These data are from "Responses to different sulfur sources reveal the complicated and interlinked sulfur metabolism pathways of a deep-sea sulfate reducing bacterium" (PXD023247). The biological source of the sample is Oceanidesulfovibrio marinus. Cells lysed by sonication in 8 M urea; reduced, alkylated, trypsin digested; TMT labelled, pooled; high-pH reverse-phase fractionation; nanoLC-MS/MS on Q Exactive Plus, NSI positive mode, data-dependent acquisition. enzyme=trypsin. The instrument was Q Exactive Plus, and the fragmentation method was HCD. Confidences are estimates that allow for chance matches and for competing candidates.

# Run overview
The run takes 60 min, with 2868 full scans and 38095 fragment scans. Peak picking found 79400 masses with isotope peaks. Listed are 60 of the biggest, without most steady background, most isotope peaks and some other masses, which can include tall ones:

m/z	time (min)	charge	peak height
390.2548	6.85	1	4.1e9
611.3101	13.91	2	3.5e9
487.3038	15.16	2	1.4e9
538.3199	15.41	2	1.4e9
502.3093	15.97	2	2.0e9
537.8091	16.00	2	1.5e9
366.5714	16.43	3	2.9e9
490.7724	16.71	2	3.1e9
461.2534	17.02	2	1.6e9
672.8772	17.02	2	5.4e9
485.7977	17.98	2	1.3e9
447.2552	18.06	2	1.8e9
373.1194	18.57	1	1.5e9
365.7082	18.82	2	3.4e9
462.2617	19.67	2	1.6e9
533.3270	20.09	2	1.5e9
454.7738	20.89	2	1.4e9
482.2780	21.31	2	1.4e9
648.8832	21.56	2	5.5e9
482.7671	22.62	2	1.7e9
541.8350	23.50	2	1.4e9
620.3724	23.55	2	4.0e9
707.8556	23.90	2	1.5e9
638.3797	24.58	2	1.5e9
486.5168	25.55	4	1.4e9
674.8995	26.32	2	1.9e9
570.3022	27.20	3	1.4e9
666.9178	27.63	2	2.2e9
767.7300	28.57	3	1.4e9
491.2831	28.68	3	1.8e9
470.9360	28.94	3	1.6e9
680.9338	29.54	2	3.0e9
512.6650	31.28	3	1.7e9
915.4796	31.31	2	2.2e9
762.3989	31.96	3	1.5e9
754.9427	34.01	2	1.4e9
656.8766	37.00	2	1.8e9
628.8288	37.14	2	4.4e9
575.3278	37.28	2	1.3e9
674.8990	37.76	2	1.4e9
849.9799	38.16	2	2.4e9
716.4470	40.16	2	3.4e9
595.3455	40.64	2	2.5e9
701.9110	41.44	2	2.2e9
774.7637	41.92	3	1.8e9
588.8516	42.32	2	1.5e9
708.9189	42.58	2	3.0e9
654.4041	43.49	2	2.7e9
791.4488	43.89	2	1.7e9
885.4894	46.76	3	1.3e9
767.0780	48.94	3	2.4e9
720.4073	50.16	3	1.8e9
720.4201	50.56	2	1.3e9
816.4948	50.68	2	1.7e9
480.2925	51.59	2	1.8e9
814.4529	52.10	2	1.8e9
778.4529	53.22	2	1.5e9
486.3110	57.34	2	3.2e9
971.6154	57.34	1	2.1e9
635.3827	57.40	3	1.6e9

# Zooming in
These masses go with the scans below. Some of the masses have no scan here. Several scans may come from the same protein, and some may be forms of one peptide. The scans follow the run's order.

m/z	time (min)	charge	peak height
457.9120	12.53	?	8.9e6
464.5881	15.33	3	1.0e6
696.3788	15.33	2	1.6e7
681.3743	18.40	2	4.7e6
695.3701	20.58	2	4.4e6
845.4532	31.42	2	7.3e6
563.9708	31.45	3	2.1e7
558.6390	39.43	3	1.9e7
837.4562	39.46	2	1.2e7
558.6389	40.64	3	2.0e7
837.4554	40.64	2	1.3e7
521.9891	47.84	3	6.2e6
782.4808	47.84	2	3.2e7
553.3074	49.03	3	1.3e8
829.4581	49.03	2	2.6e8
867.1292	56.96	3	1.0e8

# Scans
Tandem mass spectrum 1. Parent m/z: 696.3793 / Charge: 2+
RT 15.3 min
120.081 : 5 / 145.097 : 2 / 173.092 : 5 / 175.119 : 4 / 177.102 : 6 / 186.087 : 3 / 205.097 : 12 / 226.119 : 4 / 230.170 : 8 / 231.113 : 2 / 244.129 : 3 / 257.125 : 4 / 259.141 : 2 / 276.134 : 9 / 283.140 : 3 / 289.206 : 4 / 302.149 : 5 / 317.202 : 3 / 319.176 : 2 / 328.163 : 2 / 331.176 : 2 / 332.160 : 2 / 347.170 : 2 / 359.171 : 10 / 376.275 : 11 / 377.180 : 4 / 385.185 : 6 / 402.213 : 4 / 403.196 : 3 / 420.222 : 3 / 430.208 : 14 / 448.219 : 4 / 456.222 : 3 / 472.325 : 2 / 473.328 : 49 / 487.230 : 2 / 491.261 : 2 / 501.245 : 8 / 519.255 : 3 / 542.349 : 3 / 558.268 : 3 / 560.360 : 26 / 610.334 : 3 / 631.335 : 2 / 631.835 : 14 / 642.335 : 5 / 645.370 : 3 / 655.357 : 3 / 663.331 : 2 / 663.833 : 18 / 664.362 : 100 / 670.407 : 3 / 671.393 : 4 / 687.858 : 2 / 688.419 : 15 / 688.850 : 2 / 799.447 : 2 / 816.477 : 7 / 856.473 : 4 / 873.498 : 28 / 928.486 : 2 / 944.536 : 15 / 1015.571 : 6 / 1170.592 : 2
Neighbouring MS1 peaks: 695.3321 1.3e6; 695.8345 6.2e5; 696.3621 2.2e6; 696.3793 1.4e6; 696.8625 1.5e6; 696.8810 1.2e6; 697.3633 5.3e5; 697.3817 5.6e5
Best match: GFATAAGQQSPK[TMT6plex] (prob. 0.99)
Protein: ABC transporter substrate-binding protein (DQK91_19555, A0A6P1ZEQ2)
Ions assigned: imm(F) 120.081 | int AT-CO 145.097 | int AT 173.092 | a2 177.102 | int GQ 186.087 | b2 205.097 | int ATA-H2O 226.119 | tag ion 230.170 | int ATA 244.129 | int QQ 257.125 | b3 276.134 | int AAGQ 328.163 | b4-H2O 359.171 | y1 376.275 | b4 377.180 | int AGQQ 385.185 | a5 420.222 | b5-H2O 430.208 | b5 448.219 | y2 473.328 | a6 491.261 | b6-H2O 501.245 | b6 519.255 | y3-H2O 542.349 | b7-H2O 558.268 | y3 560.360 | y4-H2O 670.407 | y4-NH3 671.393 | parent-NH3²⁺ 687.858 | y4 688.419 | y5-NH3 799.447 | y5 816.477 | y6-NH3 856.473 | y6 873.498 | y7 944.536 | y8 1015.571

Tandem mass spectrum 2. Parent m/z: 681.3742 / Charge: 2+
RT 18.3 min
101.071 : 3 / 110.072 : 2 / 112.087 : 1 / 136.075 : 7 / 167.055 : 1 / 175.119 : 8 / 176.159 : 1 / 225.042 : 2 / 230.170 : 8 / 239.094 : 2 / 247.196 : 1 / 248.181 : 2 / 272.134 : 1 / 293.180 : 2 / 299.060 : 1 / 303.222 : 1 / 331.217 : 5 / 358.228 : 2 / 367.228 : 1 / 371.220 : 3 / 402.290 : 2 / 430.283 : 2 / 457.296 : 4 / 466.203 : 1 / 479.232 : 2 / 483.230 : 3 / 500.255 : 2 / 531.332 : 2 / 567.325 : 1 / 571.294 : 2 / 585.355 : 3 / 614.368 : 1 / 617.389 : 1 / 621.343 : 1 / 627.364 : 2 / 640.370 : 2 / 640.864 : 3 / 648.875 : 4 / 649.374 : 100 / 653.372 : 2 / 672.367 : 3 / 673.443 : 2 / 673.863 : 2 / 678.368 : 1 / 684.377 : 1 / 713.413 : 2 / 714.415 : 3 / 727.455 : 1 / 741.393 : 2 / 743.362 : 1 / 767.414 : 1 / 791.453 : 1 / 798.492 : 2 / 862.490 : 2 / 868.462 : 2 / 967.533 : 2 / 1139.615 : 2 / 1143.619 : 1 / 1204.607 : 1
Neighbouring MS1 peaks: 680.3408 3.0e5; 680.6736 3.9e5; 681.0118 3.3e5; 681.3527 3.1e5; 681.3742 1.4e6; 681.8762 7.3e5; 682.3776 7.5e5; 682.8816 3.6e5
Best match: [TMT6plex]-TVTM[Oxidation]IAPNNR (prob. 0.99)
Protein: ABC transporter substrate-binding protein (DQK91_19555, A0A6P1ZEQ2)
Ions assigned: imm(R-NH3) 112.087 | y1 175.119 | tag ion 230.170 | y2-NH3 272.134 | a1 303.222 | b1 331.217 | a2 402.290 | b2 430.283 | y4-NH3 483.230 | y4 500.255 | b3 531.332 | y5 571.294 | b4-CH4SO 614.368 | parent-CH4SO²⁺ 649.374 | parent-H2O²⁺ 672.367 | b4 678.368 | y6 684.377 | b5-CH4SO 727.455 | y7-CH4SO 767.414 | b5 791.453 | b6-CH4SO 798.492 | b6 862.490 | y8-CH4SO 868.462 | y9-CH4SO 967.533

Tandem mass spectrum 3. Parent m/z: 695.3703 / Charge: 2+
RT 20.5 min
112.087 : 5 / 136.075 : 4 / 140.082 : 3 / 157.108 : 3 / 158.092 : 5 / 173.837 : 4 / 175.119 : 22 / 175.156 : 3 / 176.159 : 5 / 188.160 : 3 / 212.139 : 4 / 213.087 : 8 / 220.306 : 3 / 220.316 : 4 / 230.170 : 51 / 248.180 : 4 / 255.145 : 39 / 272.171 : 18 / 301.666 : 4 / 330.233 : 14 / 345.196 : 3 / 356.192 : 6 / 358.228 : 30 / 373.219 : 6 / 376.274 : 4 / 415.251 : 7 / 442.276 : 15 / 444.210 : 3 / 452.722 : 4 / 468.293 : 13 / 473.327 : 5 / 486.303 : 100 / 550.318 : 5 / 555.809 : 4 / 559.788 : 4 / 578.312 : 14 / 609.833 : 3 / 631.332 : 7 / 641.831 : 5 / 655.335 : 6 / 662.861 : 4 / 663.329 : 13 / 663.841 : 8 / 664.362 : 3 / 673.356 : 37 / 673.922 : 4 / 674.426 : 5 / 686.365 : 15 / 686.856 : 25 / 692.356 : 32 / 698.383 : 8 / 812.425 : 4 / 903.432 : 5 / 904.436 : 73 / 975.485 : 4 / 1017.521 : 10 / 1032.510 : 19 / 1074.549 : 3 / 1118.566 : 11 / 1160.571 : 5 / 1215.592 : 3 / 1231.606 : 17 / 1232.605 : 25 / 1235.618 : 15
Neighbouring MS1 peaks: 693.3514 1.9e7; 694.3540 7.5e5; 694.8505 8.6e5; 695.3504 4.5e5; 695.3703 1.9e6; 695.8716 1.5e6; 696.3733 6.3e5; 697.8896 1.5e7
Best match: [TMT6plex]-QGYNPDLTPR (prob. 0.99)
Protein: ABC transporter substrate-binding protein (DQK91_19555, A0A6P1ZEQ2)
Ions assigned: imm(R-NH3) 112.087 | imm(Y) 136.075 | y1-H2O 157.108 | y1-NH3 158.092 | y1 175.119 | int PD 213.087 | tag ion 230.170 | y2-NH3 255.145 | y2 272.171 | a1 330.233 | y3-NH3 356.192 | b1 358.228 | y3 373.219 | b2 415.251 | y4-H2O 468.293 | y4 486.303 | a3 550.318 | b3 578.312 | a4 664.362 | parent-H2O²⁺ 686.365 | parent-NH3²⁺ 686.856 | b4 692.356 | y6 698.383 | y7 812.425 | b6 904.436 | y8 975.485 | b7 1017.521 | y9 1032.510 | b8 1118.566

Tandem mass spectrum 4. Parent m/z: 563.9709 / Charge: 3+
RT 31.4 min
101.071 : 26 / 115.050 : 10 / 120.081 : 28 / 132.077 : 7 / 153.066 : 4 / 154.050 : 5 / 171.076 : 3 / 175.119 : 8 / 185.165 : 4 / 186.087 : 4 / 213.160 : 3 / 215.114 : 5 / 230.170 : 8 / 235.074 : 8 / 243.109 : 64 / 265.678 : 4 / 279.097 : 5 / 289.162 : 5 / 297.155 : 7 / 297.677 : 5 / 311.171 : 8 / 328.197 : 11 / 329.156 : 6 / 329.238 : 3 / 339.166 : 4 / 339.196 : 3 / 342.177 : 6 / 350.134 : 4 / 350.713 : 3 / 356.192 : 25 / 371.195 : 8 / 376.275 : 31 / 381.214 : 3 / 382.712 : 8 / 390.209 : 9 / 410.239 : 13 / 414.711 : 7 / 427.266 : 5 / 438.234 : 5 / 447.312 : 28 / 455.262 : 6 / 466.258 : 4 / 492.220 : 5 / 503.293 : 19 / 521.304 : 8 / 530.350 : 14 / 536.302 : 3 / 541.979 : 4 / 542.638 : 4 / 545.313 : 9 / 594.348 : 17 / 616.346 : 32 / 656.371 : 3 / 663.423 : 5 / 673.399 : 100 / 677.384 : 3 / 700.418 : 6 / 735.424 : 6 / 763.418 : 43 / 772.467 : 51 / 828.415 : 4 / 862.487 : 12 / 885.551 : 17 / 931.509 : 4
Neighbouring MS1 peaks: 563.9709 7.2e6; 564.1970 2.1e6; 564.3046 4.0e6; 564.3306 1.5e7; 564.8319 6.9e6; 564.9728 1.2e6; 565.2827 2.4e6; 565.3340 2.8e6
Best match: [TMT6plex]-VSEAFVSM[Oxidation]M[Oxidation]AK[TMT6plex] (prob. 0.99)
Protein: ABC transporter substrate-binding protein (DQK91_19555, A0A6P1ZEQ2)
Ions assigned: imm(F) 120.081 | tag ion 230.170 | y3-CH4SO²⁺ 265.678 | y3-NH3²⁺ 289.162 | y3²⁺ 297.677 | b1 329.238 | y4-CH4SO²⁺ 339.196 | y4²⁺ 371.195 | y1 376.275 | y5-CH4SO²⁺ 382.712 | y5²⁺ 414.711 | y2 447.312 | y3-CH4SO 530.350 | parent-CH4SO³⁺ 542.638 | b3 545.313 | y3 594.348 | b4 616.346 | y4-CH4SO 677.384 | a5 735.424 | b5 763.418 | y5 828.415 | b6 862.487 | b7-H2O 931.509

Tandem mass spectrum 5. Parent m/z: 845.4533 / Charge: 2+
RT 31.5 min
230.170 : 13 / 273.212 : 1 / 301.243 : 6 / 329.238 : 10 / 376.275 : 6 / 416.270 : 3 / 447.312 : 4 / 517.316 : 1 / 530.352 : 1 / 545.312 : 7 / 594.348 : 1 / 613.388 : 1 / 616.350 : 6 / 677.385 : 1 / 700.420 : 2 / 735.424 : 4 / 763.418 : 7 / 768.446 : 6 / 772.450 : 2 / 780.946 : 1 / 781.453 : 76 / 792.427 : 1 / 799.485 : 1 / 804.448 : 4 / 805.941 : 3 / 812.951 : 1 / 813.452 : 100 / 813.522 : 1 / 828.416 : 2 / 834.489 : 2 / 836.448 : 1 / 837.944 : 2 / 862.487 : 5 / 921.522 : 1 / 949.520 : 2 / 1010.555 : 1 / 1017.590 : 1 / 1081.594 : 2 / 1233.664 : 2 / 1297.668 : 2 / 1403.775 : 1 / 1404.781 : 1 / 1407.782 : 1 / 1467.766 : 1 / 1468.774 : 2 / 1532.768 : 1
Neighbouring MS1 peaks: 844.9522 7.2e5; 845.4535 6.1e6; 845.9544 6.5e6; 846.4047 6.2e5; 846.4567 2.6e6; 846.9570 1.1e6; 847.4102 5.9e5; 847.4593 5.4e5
The same neutral mass as scan 4, at another charge and at about the same time. Shared peaks include scan 4's b3, b4, b5, b6, y1, y2, y3 and y5.
Best match: [TMT6plex]-VSEAFVSM[Oxidation]M[Oxidation]AK[TMT6plex] (prob. 0.99)
Protein: ABC transporter substrate-binding protein (DQK91_19555, A0A6P1ZEQ2)
Ions assigned: tag ion 230.170 | a1 301.243 | b1 329.238 | y1 376.275 | b2 416.270 | y2 447.312 | a3 517.316 | y3-CH4SO 530.352 | b3 545.312 | y3 594.348 | b4 616.350 | y4-CH4SO 677.385 | a5 735.424 | b5 763.418 | parent-CH4SO²⁺ 813.452 | y5 828.416 | a6 834.489 | parent-H2O²⁺ 836.448 | b6 862.487 | a7 921.522 | b7 949.520 | y7-CH4SO 1010.555 | y8-CH4SO 1081.594 | y10-CH4SO 1297.668

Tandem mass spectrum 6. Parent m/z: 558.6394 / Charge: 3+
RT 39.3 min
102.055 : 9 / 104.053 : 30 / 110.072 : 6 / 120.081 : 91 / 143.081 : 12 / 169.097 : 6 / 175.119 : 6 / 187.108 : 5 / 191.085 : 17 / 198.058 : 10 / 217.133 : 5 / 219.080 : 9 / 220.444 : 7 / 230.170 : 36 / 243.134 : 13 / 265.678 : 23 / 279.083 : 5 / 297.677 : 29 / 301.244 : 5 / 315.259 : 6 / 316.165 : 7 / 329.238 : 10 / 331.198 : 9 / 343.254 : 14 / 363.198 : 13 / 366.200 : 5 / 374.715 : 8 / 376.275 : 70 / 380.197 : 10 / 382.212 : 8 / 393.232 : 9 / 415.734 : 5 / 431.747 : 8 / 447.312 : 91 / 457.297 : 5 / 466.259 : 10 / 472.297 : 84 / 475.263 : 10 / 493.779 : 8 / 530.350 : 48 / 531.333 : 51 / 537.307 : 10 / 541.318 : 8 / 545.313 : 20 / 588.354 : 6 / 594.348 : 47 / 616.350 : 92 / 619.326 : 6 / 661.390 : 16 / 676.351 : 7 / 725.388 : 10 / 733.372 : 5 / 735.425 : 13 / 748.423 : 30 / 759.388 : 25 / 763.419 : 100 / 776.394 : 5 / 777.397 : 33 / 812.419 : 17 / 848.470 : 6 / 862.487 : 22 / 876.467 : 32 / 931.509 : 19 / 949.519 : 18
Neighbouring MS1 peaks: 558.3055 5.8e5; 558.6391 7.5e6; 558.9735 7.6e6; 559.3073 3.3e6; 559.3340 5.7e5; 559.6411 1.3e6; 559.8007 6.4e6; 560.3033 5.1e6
Relative to scan 4, the neutral mass is about 15.99 Da lighter. Shared peaks include that scan's b3, b4, b5, b6, y1, y2, y3 and y3²⁺. Moved by the same mass, divided by the ion's charge: that scan's y4²⁺ to 363.198, y5 to 812.419.
Best match: [TMT6plex]-VSEAFVSMM[Oxidation]AK[TMT6plex] (prob. 0.98)
Protein: ABC transporter substrate-binding protein (DQK91_19555, A0A6P1ZEQ2)
Ions assigned: imm(E) 102.055 | imm(M) 104.053 | imm(F) 120.081 | int VS-H2O 169.097 | int VS 187.108 | int SM-CO 191.085 | int SM 219.080 | tag ion 230.170 | y3-CH4SO²⁺ 265.678 | int MM[Oxidation] 279.083 | y3²⁺ 297.677 | a1 301.244 | b1 329.238 | y4-CH4SO²⁺ 331.198 | y4²⁺ 363.198 | y1 376.275 | y2 447.312 | y3-CH4SO 530.350 | parent-CH4SO³⁺ 537.307 | b3 545.313 | a4 588.354 | y3 594.348 | b4 616.350 | y4-CH4SO 661.390 | y4 725.388 | a5 735.425 | y5-CH4SO 748.423 | b5 763.419 | y5 812.419 | b6 862.487 | b7-H2O 931.509 | b7 949.519

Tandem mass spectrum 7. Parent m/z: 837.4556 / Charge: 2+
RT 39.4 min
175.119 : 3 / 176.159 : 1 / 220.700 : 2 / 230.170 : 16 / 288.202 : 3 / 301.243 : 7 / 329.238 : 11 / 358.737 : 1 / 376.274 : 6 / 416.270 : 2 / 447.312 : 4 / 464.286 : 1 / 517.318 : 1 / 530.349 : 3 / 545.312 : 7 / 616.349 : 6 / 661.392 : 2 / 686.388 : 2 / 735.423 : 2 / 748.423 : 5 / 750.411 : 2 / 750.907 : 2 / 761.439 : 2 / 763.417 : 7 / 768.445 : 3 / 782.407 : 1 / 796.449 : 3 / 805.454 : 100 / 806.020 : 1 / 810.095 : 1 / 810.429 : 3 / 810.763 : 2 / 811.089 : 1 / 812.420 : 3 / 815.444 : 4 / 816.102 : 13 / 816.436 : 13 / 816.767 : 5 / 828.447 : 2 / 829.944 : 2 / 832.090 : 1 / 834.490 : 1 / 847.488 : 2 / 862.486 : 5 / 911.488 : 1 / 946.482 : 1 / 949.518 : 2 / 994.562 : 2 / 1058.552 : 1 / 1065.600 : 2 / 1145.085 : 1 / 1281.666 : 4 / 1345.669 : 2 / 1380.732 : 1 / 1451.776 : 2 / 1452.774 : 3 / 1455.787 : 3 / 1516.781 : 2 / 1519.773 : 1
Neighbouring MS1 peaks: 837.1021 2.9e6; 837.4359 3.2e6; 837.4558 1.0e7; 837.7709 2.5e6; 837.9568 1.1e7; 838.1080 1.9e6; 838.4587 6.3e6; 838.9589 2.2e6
Same neutral mass as scan 6, at another charge and at about the same time. Shared peaks include that scan's b3, b4, b5, b6, b7, y1, y2 and y5.
Best match: [TMT6plex]-VSEAFVSMM[Oxidation]AK[TMT6plex] (prob. 0.50); [TMT6plex]-VSEAFVSM[Oxidation]MAK[TMT6plex] (prob. 0.45)
The doubt is over which residue is modified.
Protein: ABC transporter substrate-binding protein (DQK91_19555, A0A6P1ZEQ2)
Ions assigned for the leading candidate: tag ion 230.170 | a1 301.243 | b1 329.238 | y1 376.274 | b2 416.270 | y2 447.312 | a3 517.318 | y3-CH4SO 530.349 | b3 545.312 | b4 616.349 | y4-CH4SO 661.392 | a5 735.423 | y5-CH4SO 748.423 | b5 763.417 | parent-CH4SO²⁺ 805.454 | y5 812.420 | parent-H2O²⁺ 828.447 | a6 834.490 | y6-CH4SO 847.488 | b6 862.486 | y6 911.488 | b7 949.518 | y7-CH4SO 994.562 | y7 1058.552 | y8-CH4SO 1065.600 | y10-CH4SO 1281.666 | y10 1345.669

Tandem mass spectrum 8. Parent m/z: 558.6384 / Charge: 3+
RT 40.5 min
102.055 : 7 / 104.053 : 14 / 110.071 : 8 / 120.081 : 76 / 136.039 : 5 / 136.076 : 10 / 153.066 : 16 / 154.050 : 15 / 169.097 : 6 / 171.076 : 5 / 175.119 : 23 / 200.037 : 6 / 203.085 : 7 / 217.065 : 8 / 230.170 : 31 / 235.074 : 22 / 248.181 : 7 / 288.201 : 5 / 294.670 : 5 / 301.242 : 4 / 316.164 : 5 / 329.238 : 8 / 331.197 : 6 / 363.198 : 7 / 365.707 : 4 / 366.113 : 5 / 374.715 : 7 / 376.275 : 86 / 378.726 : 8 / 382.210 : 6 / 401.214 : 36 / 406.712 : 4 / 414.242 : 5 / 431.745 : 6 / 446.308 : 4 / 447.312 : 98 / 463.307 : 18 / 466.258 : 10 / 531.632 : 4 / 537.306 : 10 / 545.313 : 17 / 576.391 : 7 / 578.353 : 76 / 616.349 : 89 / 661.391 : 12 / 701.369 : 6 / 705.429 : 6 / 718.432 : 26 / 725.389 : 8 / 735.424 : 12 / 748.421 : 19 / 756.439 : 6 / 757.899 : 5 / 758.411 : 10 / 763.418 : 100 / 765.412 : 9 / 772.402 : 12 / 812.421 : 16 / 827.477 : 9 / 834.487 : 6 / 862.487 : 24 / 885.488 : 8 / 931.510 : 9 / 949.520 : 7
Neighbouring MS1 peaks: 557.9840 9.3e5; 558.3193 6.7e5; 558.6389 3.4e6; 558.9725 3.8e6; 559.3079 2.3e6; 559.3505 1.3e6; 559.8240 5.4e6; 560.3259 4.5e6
Same precursor as scan 6. A modification may sit on another residue here, which would move the fragments between the two sites. The peaks in common include scan 6's b5, b6, b7, y1, y2, y4, y4²⁺ and y5.
Best match: [TMT6plex]-VSEAFVSM[Oxidation]MAK[TMT6plex] (prob. 0.95)
Protein: ABC transporter substrate-binding protein (DQK91_19555, A0A6P1ZEQ2)
Ions assigned: imm(E) 102.055 | imm(M) 104.053 | imm(F) 120.081 | int MA 203.085 | int SM[Oxidation]-H2O 217.065 | tag ion 230.170 | int SM[Oxidation] 235.074 | a1 301.242 | b1 329.238 | y4-CH4SO²⁺ 331.197 | y4²⁺ 363.198 | int SM[Oxidation]M 366.113 | y5-CH4SO²⁺ 374.715 | y1 376.275 | y5²⁺ 406.712 | y2 447.312 | parent-CH4SO³⁺ 537.306 | b3 545.313 | y3 578.353 | b4 616.349 | y4-CH4SO 661.391 | y4 725.389 | a5 735.424 | y5-CH4SO 748.421 | b5 763.418 | y5 812.421 | a6 834.487 | b6 862.487 | b7-H2O 931.510 | b7 949.520

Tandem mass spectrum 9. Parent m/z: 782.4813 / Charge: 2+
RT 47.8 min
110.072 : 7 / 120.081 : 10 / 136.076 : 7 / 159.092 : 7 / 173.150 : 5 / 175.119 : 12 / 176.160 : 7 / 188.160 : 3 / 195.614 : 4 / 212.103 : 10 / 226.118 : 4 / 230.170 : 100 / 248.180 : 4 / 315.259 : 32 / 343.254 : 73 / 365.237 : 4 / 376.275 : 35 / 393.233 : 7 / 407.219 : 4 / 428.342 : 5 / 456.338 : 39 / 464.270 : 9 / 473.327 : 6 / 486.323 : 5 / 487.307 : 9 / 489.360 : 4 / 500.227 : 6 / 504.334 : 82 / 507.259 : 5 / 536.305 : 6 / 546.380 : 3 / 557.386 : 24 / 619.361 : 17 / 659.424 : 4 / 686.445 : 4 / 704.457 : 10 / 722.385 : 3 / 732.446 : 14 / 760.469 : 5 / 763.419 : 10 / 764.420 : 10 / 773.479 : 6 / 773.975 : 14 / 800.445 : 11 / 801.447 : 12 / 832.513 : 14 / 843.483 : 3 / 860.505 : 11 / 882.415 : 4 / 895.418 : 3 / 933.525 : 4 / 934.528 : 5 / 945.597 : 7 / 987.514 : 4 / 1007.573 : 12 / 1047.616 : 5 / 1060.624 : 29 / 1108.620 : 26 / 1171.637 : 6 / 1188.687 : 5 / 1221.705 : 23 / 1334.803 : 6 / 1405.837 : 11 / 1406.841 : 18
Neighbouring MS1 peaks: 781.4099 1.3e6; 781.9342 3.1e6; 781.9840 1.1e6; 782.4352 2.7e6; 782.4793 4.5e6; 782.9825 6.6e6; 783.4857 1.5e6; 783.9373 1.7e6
Best match: [TMT6plex]-IITFQLN[Deamidated]QK[TMT6plex] (prob. 0.99)
Protein: ABC transporter substrate-binding protein (DQK91_19555, A0A6P1ZEQ2)
Ions assigned: imm(F) 120.081 | tag ion 230.170 | a1 315.259 | b1 343.254 | y1 376.275 | a2 428.342 | b2 456.338 | y2-H2O 486.323 | y2-NH3 487.307 | y2 504.334 | b3 557.386 | y3 619.361 | b4-H2O 686.445 | b4 704.457 | y4 732.446 | parent-H2O²⁺ 773.479 | b5 832.513 | y5-NH3 843.483 | y5 860.505 | b6 945.597 | y6 1007.573 | b7 1060.624 | y7 1108.620 | b8 1188.687 | y8 1221.705

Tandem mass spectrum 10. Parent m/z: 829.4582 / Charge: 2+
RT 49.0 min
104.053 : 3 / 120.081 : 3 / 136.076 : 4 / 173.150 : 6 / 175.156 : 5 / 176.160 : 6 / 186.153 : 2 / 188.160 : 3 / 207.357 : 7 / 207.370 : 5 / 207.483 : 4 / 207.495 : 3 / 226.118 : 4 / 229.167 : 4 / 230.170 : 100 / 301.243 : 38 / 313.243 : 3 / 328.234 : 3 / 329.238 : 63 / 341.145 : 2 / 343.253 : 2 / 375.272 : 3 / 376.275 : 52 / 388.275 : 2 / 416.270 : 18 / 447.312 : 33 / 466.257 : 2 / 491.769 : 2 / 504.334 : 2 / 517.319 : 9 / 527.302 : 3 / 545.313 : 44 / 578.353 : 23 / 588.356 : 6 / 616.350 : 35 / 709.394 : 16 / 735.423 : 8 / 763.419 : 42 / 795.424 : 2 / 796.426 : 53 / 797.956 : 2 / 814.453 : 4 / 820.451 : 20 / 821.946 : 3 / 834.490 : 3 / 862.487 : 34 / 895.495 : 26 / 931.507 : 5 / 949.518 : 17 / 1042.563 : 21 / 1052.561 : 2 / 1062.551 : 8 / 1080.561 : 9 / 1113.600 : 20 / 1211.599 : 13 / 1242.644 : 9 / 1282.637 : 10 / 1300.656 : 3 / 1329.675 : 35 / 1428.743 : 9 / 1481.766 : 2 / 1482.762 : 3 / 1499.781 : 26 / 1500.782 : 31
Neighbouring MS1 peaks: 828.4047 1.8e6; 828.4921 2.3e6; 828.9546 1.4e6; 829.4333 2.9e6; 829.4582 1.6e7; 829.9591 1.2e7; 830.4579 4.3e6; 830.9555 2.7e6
Relative to scan 8, the neutral mass is about 15.99 Da lighter. The peaks in common include that scan's b3, b4, b5, b6, b7, y1, y2 and y3. Moved by the same mass: that scan's y4 to 709.394, y5 to 796.426.
Best match: [TMT6plex]-VSEAFVSMMAK[TMT6plex] (prob. 0.99)
Protein: ABC transporter substrate-binding protein (DQK91_19555, A0A6P1ZEQ2)
Ions assigned: imm(M) 104.053 | imm(F) 120.081 | tag ion 230.170 | a1 301.243 | b1 329.238 | y1 376.275 | a2 388.275 | b2 416.270 | y2 447.312 | a3 517.319 | b3-H2O 527.302 | b3 545.313 | y3 578.353 | a4 588.356 | b4 616.350 | y4 709.394 | a5 735.423 | b5 763.419 | y5 796.426 | parent-H2O²⁺ 820.451 | a6 834.490 | b6 862.487 | y6 895.495 | b7-H2O 931.507 | b7 949.518 | y7 1042.563 | a8 1052.561 | b8-H2O 1062.551 | b8 1080.561 | y8 1113.600 | b9 1211.599 | y9 1242.644 | b10 1282.637 | y10 1329.675

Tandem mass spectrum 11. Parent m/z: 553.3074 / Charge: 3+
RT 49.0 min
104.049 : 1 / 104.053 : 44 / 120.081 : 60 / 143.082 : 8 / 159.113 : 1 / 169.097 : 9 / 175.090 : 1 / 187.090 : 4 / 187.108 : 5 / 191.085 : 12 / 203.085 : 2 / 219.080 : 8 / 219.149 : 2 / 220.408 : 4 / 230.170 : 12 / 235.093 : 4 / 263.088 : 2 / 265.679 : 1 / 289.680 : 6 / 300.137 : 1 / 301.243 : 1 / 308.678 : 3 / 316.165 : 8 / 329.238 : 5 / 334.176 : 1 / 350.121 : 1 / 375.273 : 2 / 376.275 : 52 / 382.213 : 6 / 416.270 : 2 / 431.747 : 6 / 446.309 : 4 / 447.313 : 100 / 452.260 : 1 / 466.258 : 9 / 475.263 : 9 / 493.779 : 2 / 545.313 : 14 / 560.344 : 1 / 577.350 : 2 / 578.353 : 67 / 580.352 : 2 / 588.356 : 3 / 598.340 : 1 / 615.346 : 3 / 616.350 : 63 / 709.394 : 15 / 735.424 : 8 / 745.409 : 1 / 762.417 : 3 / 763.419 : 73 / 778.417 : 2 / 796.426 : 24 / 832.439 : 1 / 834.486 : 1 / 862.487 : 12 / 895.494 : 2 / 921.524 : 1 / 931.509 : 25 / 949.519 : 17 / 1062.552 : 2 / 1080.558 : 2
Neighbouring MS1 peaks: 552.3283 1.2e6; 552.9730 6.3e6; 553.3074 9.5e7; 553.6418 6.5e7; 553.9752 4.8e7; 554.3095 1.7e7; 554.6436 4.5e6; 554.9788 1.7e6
Same neutral mass as scan 10, at another charge and at about the same time. Shared peaks include scan 10's b7, b8, y1, y2, y3, y4, y5 and y6.
Best match: [TMT6plex]-VSEAFVSMMAK[TMT6plex] (prob. 0.99)
Protein: ABC transporter substrate-binding protein (DQK91_19555, A0A6P1ZEQ2)
Ions assigned: imm(M) 104.053 | imm(F) 120.081 | int VS-CO 159.113 | int VS-H2O 169.097 | int MA-CO 175.090 | int VS 187.108 | int SM-CO 191.085 | int MA 203.085 | int SM 219.080 | tag ion 230.170 | int MM-CO 235.093 | int MM 263.088 | y3²⁺ 289.680 | a1 301.243 | int FVS-H2O 316.165 | b1 329.238 | int FVS 334.176 | int SMM 350.121 | y1 376.275 | b2 416.270 | y2 447.313 | b3 545.313 | y3-H2O 560.344 | y3 578.353 | a4 588.356 | b4-H2O 598.340 | b4 616.350 | y4 709.394 | a5 735.424 | b5-H2O 745.409 | b5 763.419 | y5-H2O 778.417 | y5 796.426 | a6 834.486 | b6 862.487 | y6 895.494 | a7 921.524 | b7-H2O 931.509 | b7 949.519 | b8-H2O 1062.552 | b8 1080.558

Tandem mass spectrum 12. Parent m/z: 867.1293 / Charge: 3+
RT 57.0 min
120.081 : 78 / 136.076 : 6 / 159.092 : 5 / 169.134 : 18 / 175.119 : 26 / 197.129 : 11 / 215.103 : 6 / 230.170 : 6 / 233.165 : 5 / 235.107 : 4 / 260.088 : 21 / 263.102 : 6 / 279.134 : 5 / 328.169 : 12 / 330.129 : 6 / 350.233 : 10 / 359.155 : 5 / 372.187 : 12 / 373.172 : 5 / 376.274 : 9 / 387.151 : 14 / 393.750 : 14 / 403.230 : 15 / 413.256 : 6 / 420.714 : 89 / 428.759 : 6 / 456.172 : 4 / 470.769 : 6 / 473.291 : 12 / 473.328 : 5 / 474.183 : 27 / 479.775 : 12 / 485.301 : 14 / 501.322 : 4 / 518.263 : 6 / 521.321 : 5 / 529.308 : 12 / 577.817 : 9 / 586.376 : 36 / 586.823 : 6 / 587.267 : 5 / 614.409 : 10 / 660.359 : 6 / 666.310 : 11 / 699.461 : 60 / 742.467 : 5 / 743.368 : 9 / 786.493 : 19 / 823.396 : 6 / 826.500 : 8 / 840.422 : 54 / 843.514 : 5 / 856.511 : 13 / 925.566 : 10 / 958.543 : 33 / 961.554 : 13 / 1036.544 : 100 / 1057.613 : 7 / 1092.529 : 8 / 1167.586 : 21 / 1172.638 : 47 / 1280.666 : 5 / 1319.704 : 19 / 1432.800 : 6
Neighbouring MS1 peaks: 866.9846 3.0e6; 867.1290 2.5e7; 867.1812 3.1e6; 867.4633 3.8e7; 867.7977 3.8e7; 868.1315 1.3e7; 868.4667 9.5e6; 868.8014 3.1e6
Best match: [TMT6plex]-TAALLSGDVDFIMPVPPQDLDR (prob. 0.99)
Protein: ABC transporter substrate-binding protein (DQK91_19555, A0A6P1ZEQ2)
Ions assigned: imm(F) 120.081 | int PV-CO 169.134 | y1 175.119 | int PV 197.129 | int DV 215.103 | tag ion 230.170 | int DF-CO 235.107 | int SGD 260.088 | int DF 263.102 | int MPV 328.169 | int DVD 330.129 | int SGDV 359.155 | y6²⁺ 372.187 | int LSGD 373.172 | int GDVD 387.151 | y3 403.230 | y7²⁺ 420.714 | b3 473.291 | y4 518.263 | b4 586.376 | int PPQDLD 666.310 | b5 699.461 | y6 743.368 | b6 786.493 | y7-NH3 823.396 | y7 840.422 | b7 843.514 | b8 958.543 | y9 1036.544 | b9 1057.613 | y10 1167.586 | b10 1172.638 | y11 1280.666 | b11 1319.704 | b12 1432.800

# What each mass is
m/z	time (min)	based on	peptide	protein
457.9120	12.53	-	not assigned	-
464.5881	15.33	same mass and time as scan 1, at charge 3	GFATAAGQQSPK[TMT6plex]	ABC transporter substrate-binding protein (A0A6P1ZEQ2)
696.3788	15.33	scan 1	GFATAAGQQSPK[TMT6plex]	ABC transporter substrate-binding protein (A0A6P1ZEQ2)
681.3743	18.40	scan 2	[TMT6plex]-TVTM[Oxidation]IAPNNR	ABC transporter substrate-binding protein (A0A6P1ZEQ2)
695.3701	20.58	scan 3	[TMT6plex]-QGYNPDLTPR	ABC transporter substrate-binding protein (A0A6P1ZEQ2)
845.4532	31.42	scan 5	[TMT6plex]-VSEAFVSM[Oxidation]M[Oxidation]AK[TMT6plex]	ABC transporter substrate-binding protein (A0A6P1ZEQ2)
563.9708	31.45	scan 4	[TMT6plex]-VSEAFVSM[Oxidation]M[Oxidation]AK[TMT6plex]	ABC transporter substrate-binding protein (A0A6P1ZEQ2)
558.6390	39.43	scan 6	[TMT6plex]-VSEAFVSMM[Oxidation]AK[TMT6plex]	ABC transporter substrate-binding protein (A0A6P1ZEQ2)
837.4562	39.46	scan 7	[TMT6plex]-VSEAFVSMM[Oxidation]AK[TMT6plex] (site uncertain)	ABC transporter substrate-binding protein (A0A6P1ZEQ2)
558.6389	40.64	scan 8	[TMT6plex]-VSEAFVSM[Oxidation]MAK[TMT6plex]	ABC transporter substrate-binding protein (A0A6P1ZEQ2)
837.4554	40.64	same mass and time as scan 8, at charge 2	[TMT6plex]-VSEAFVSM[Oxidation]MAK[TMT6plex]	ABC transporter substrate-binding protein (A0A6P1ZEQ2)
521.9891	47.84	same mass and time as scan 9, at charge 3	[TMT6plex]-IITFQLN[Deamidated]QK[TMT6plex]	ABC transporter substrate-binding protein (A0A6P1ZEQ2)
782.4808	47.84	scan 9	[TMT6plex]-IITFQLN[Deamidated]QK[TMT6plex]	ABC transporter substrate-binding protein (A0A6P1ZEQ2)
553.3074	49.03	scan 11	[TMT6plex]-VSEAFVSMMAK[TMT6plex]	ABC transporter substrate-binding protein (A0A6P1ZEQ2)
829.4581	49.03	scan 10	[TMT6plex]-VSEAFVSMMAK[TMT6plex]	ABC transporter substrate-binding protein (A0A6P1ZEQ2)
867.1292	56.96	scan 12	[TMT6plex]-TAALLSGDVDFIMPVPPQDLDR	ABC transporter substrate-binding protein (A0A6P1ZEQ2)

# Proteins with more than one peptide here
- Scans 1, 2, 3, 4, 5, 6, 7, 8, 9, 10, 11 and 12: 6 peptides of ABC transporter substrate-binding protein (DQK91_19555, A0A6P1ZEQ2). These scans cover residues 234-255, 272-280, 310-321, 324-333, 353-362 and 369-379 of its 516 residues.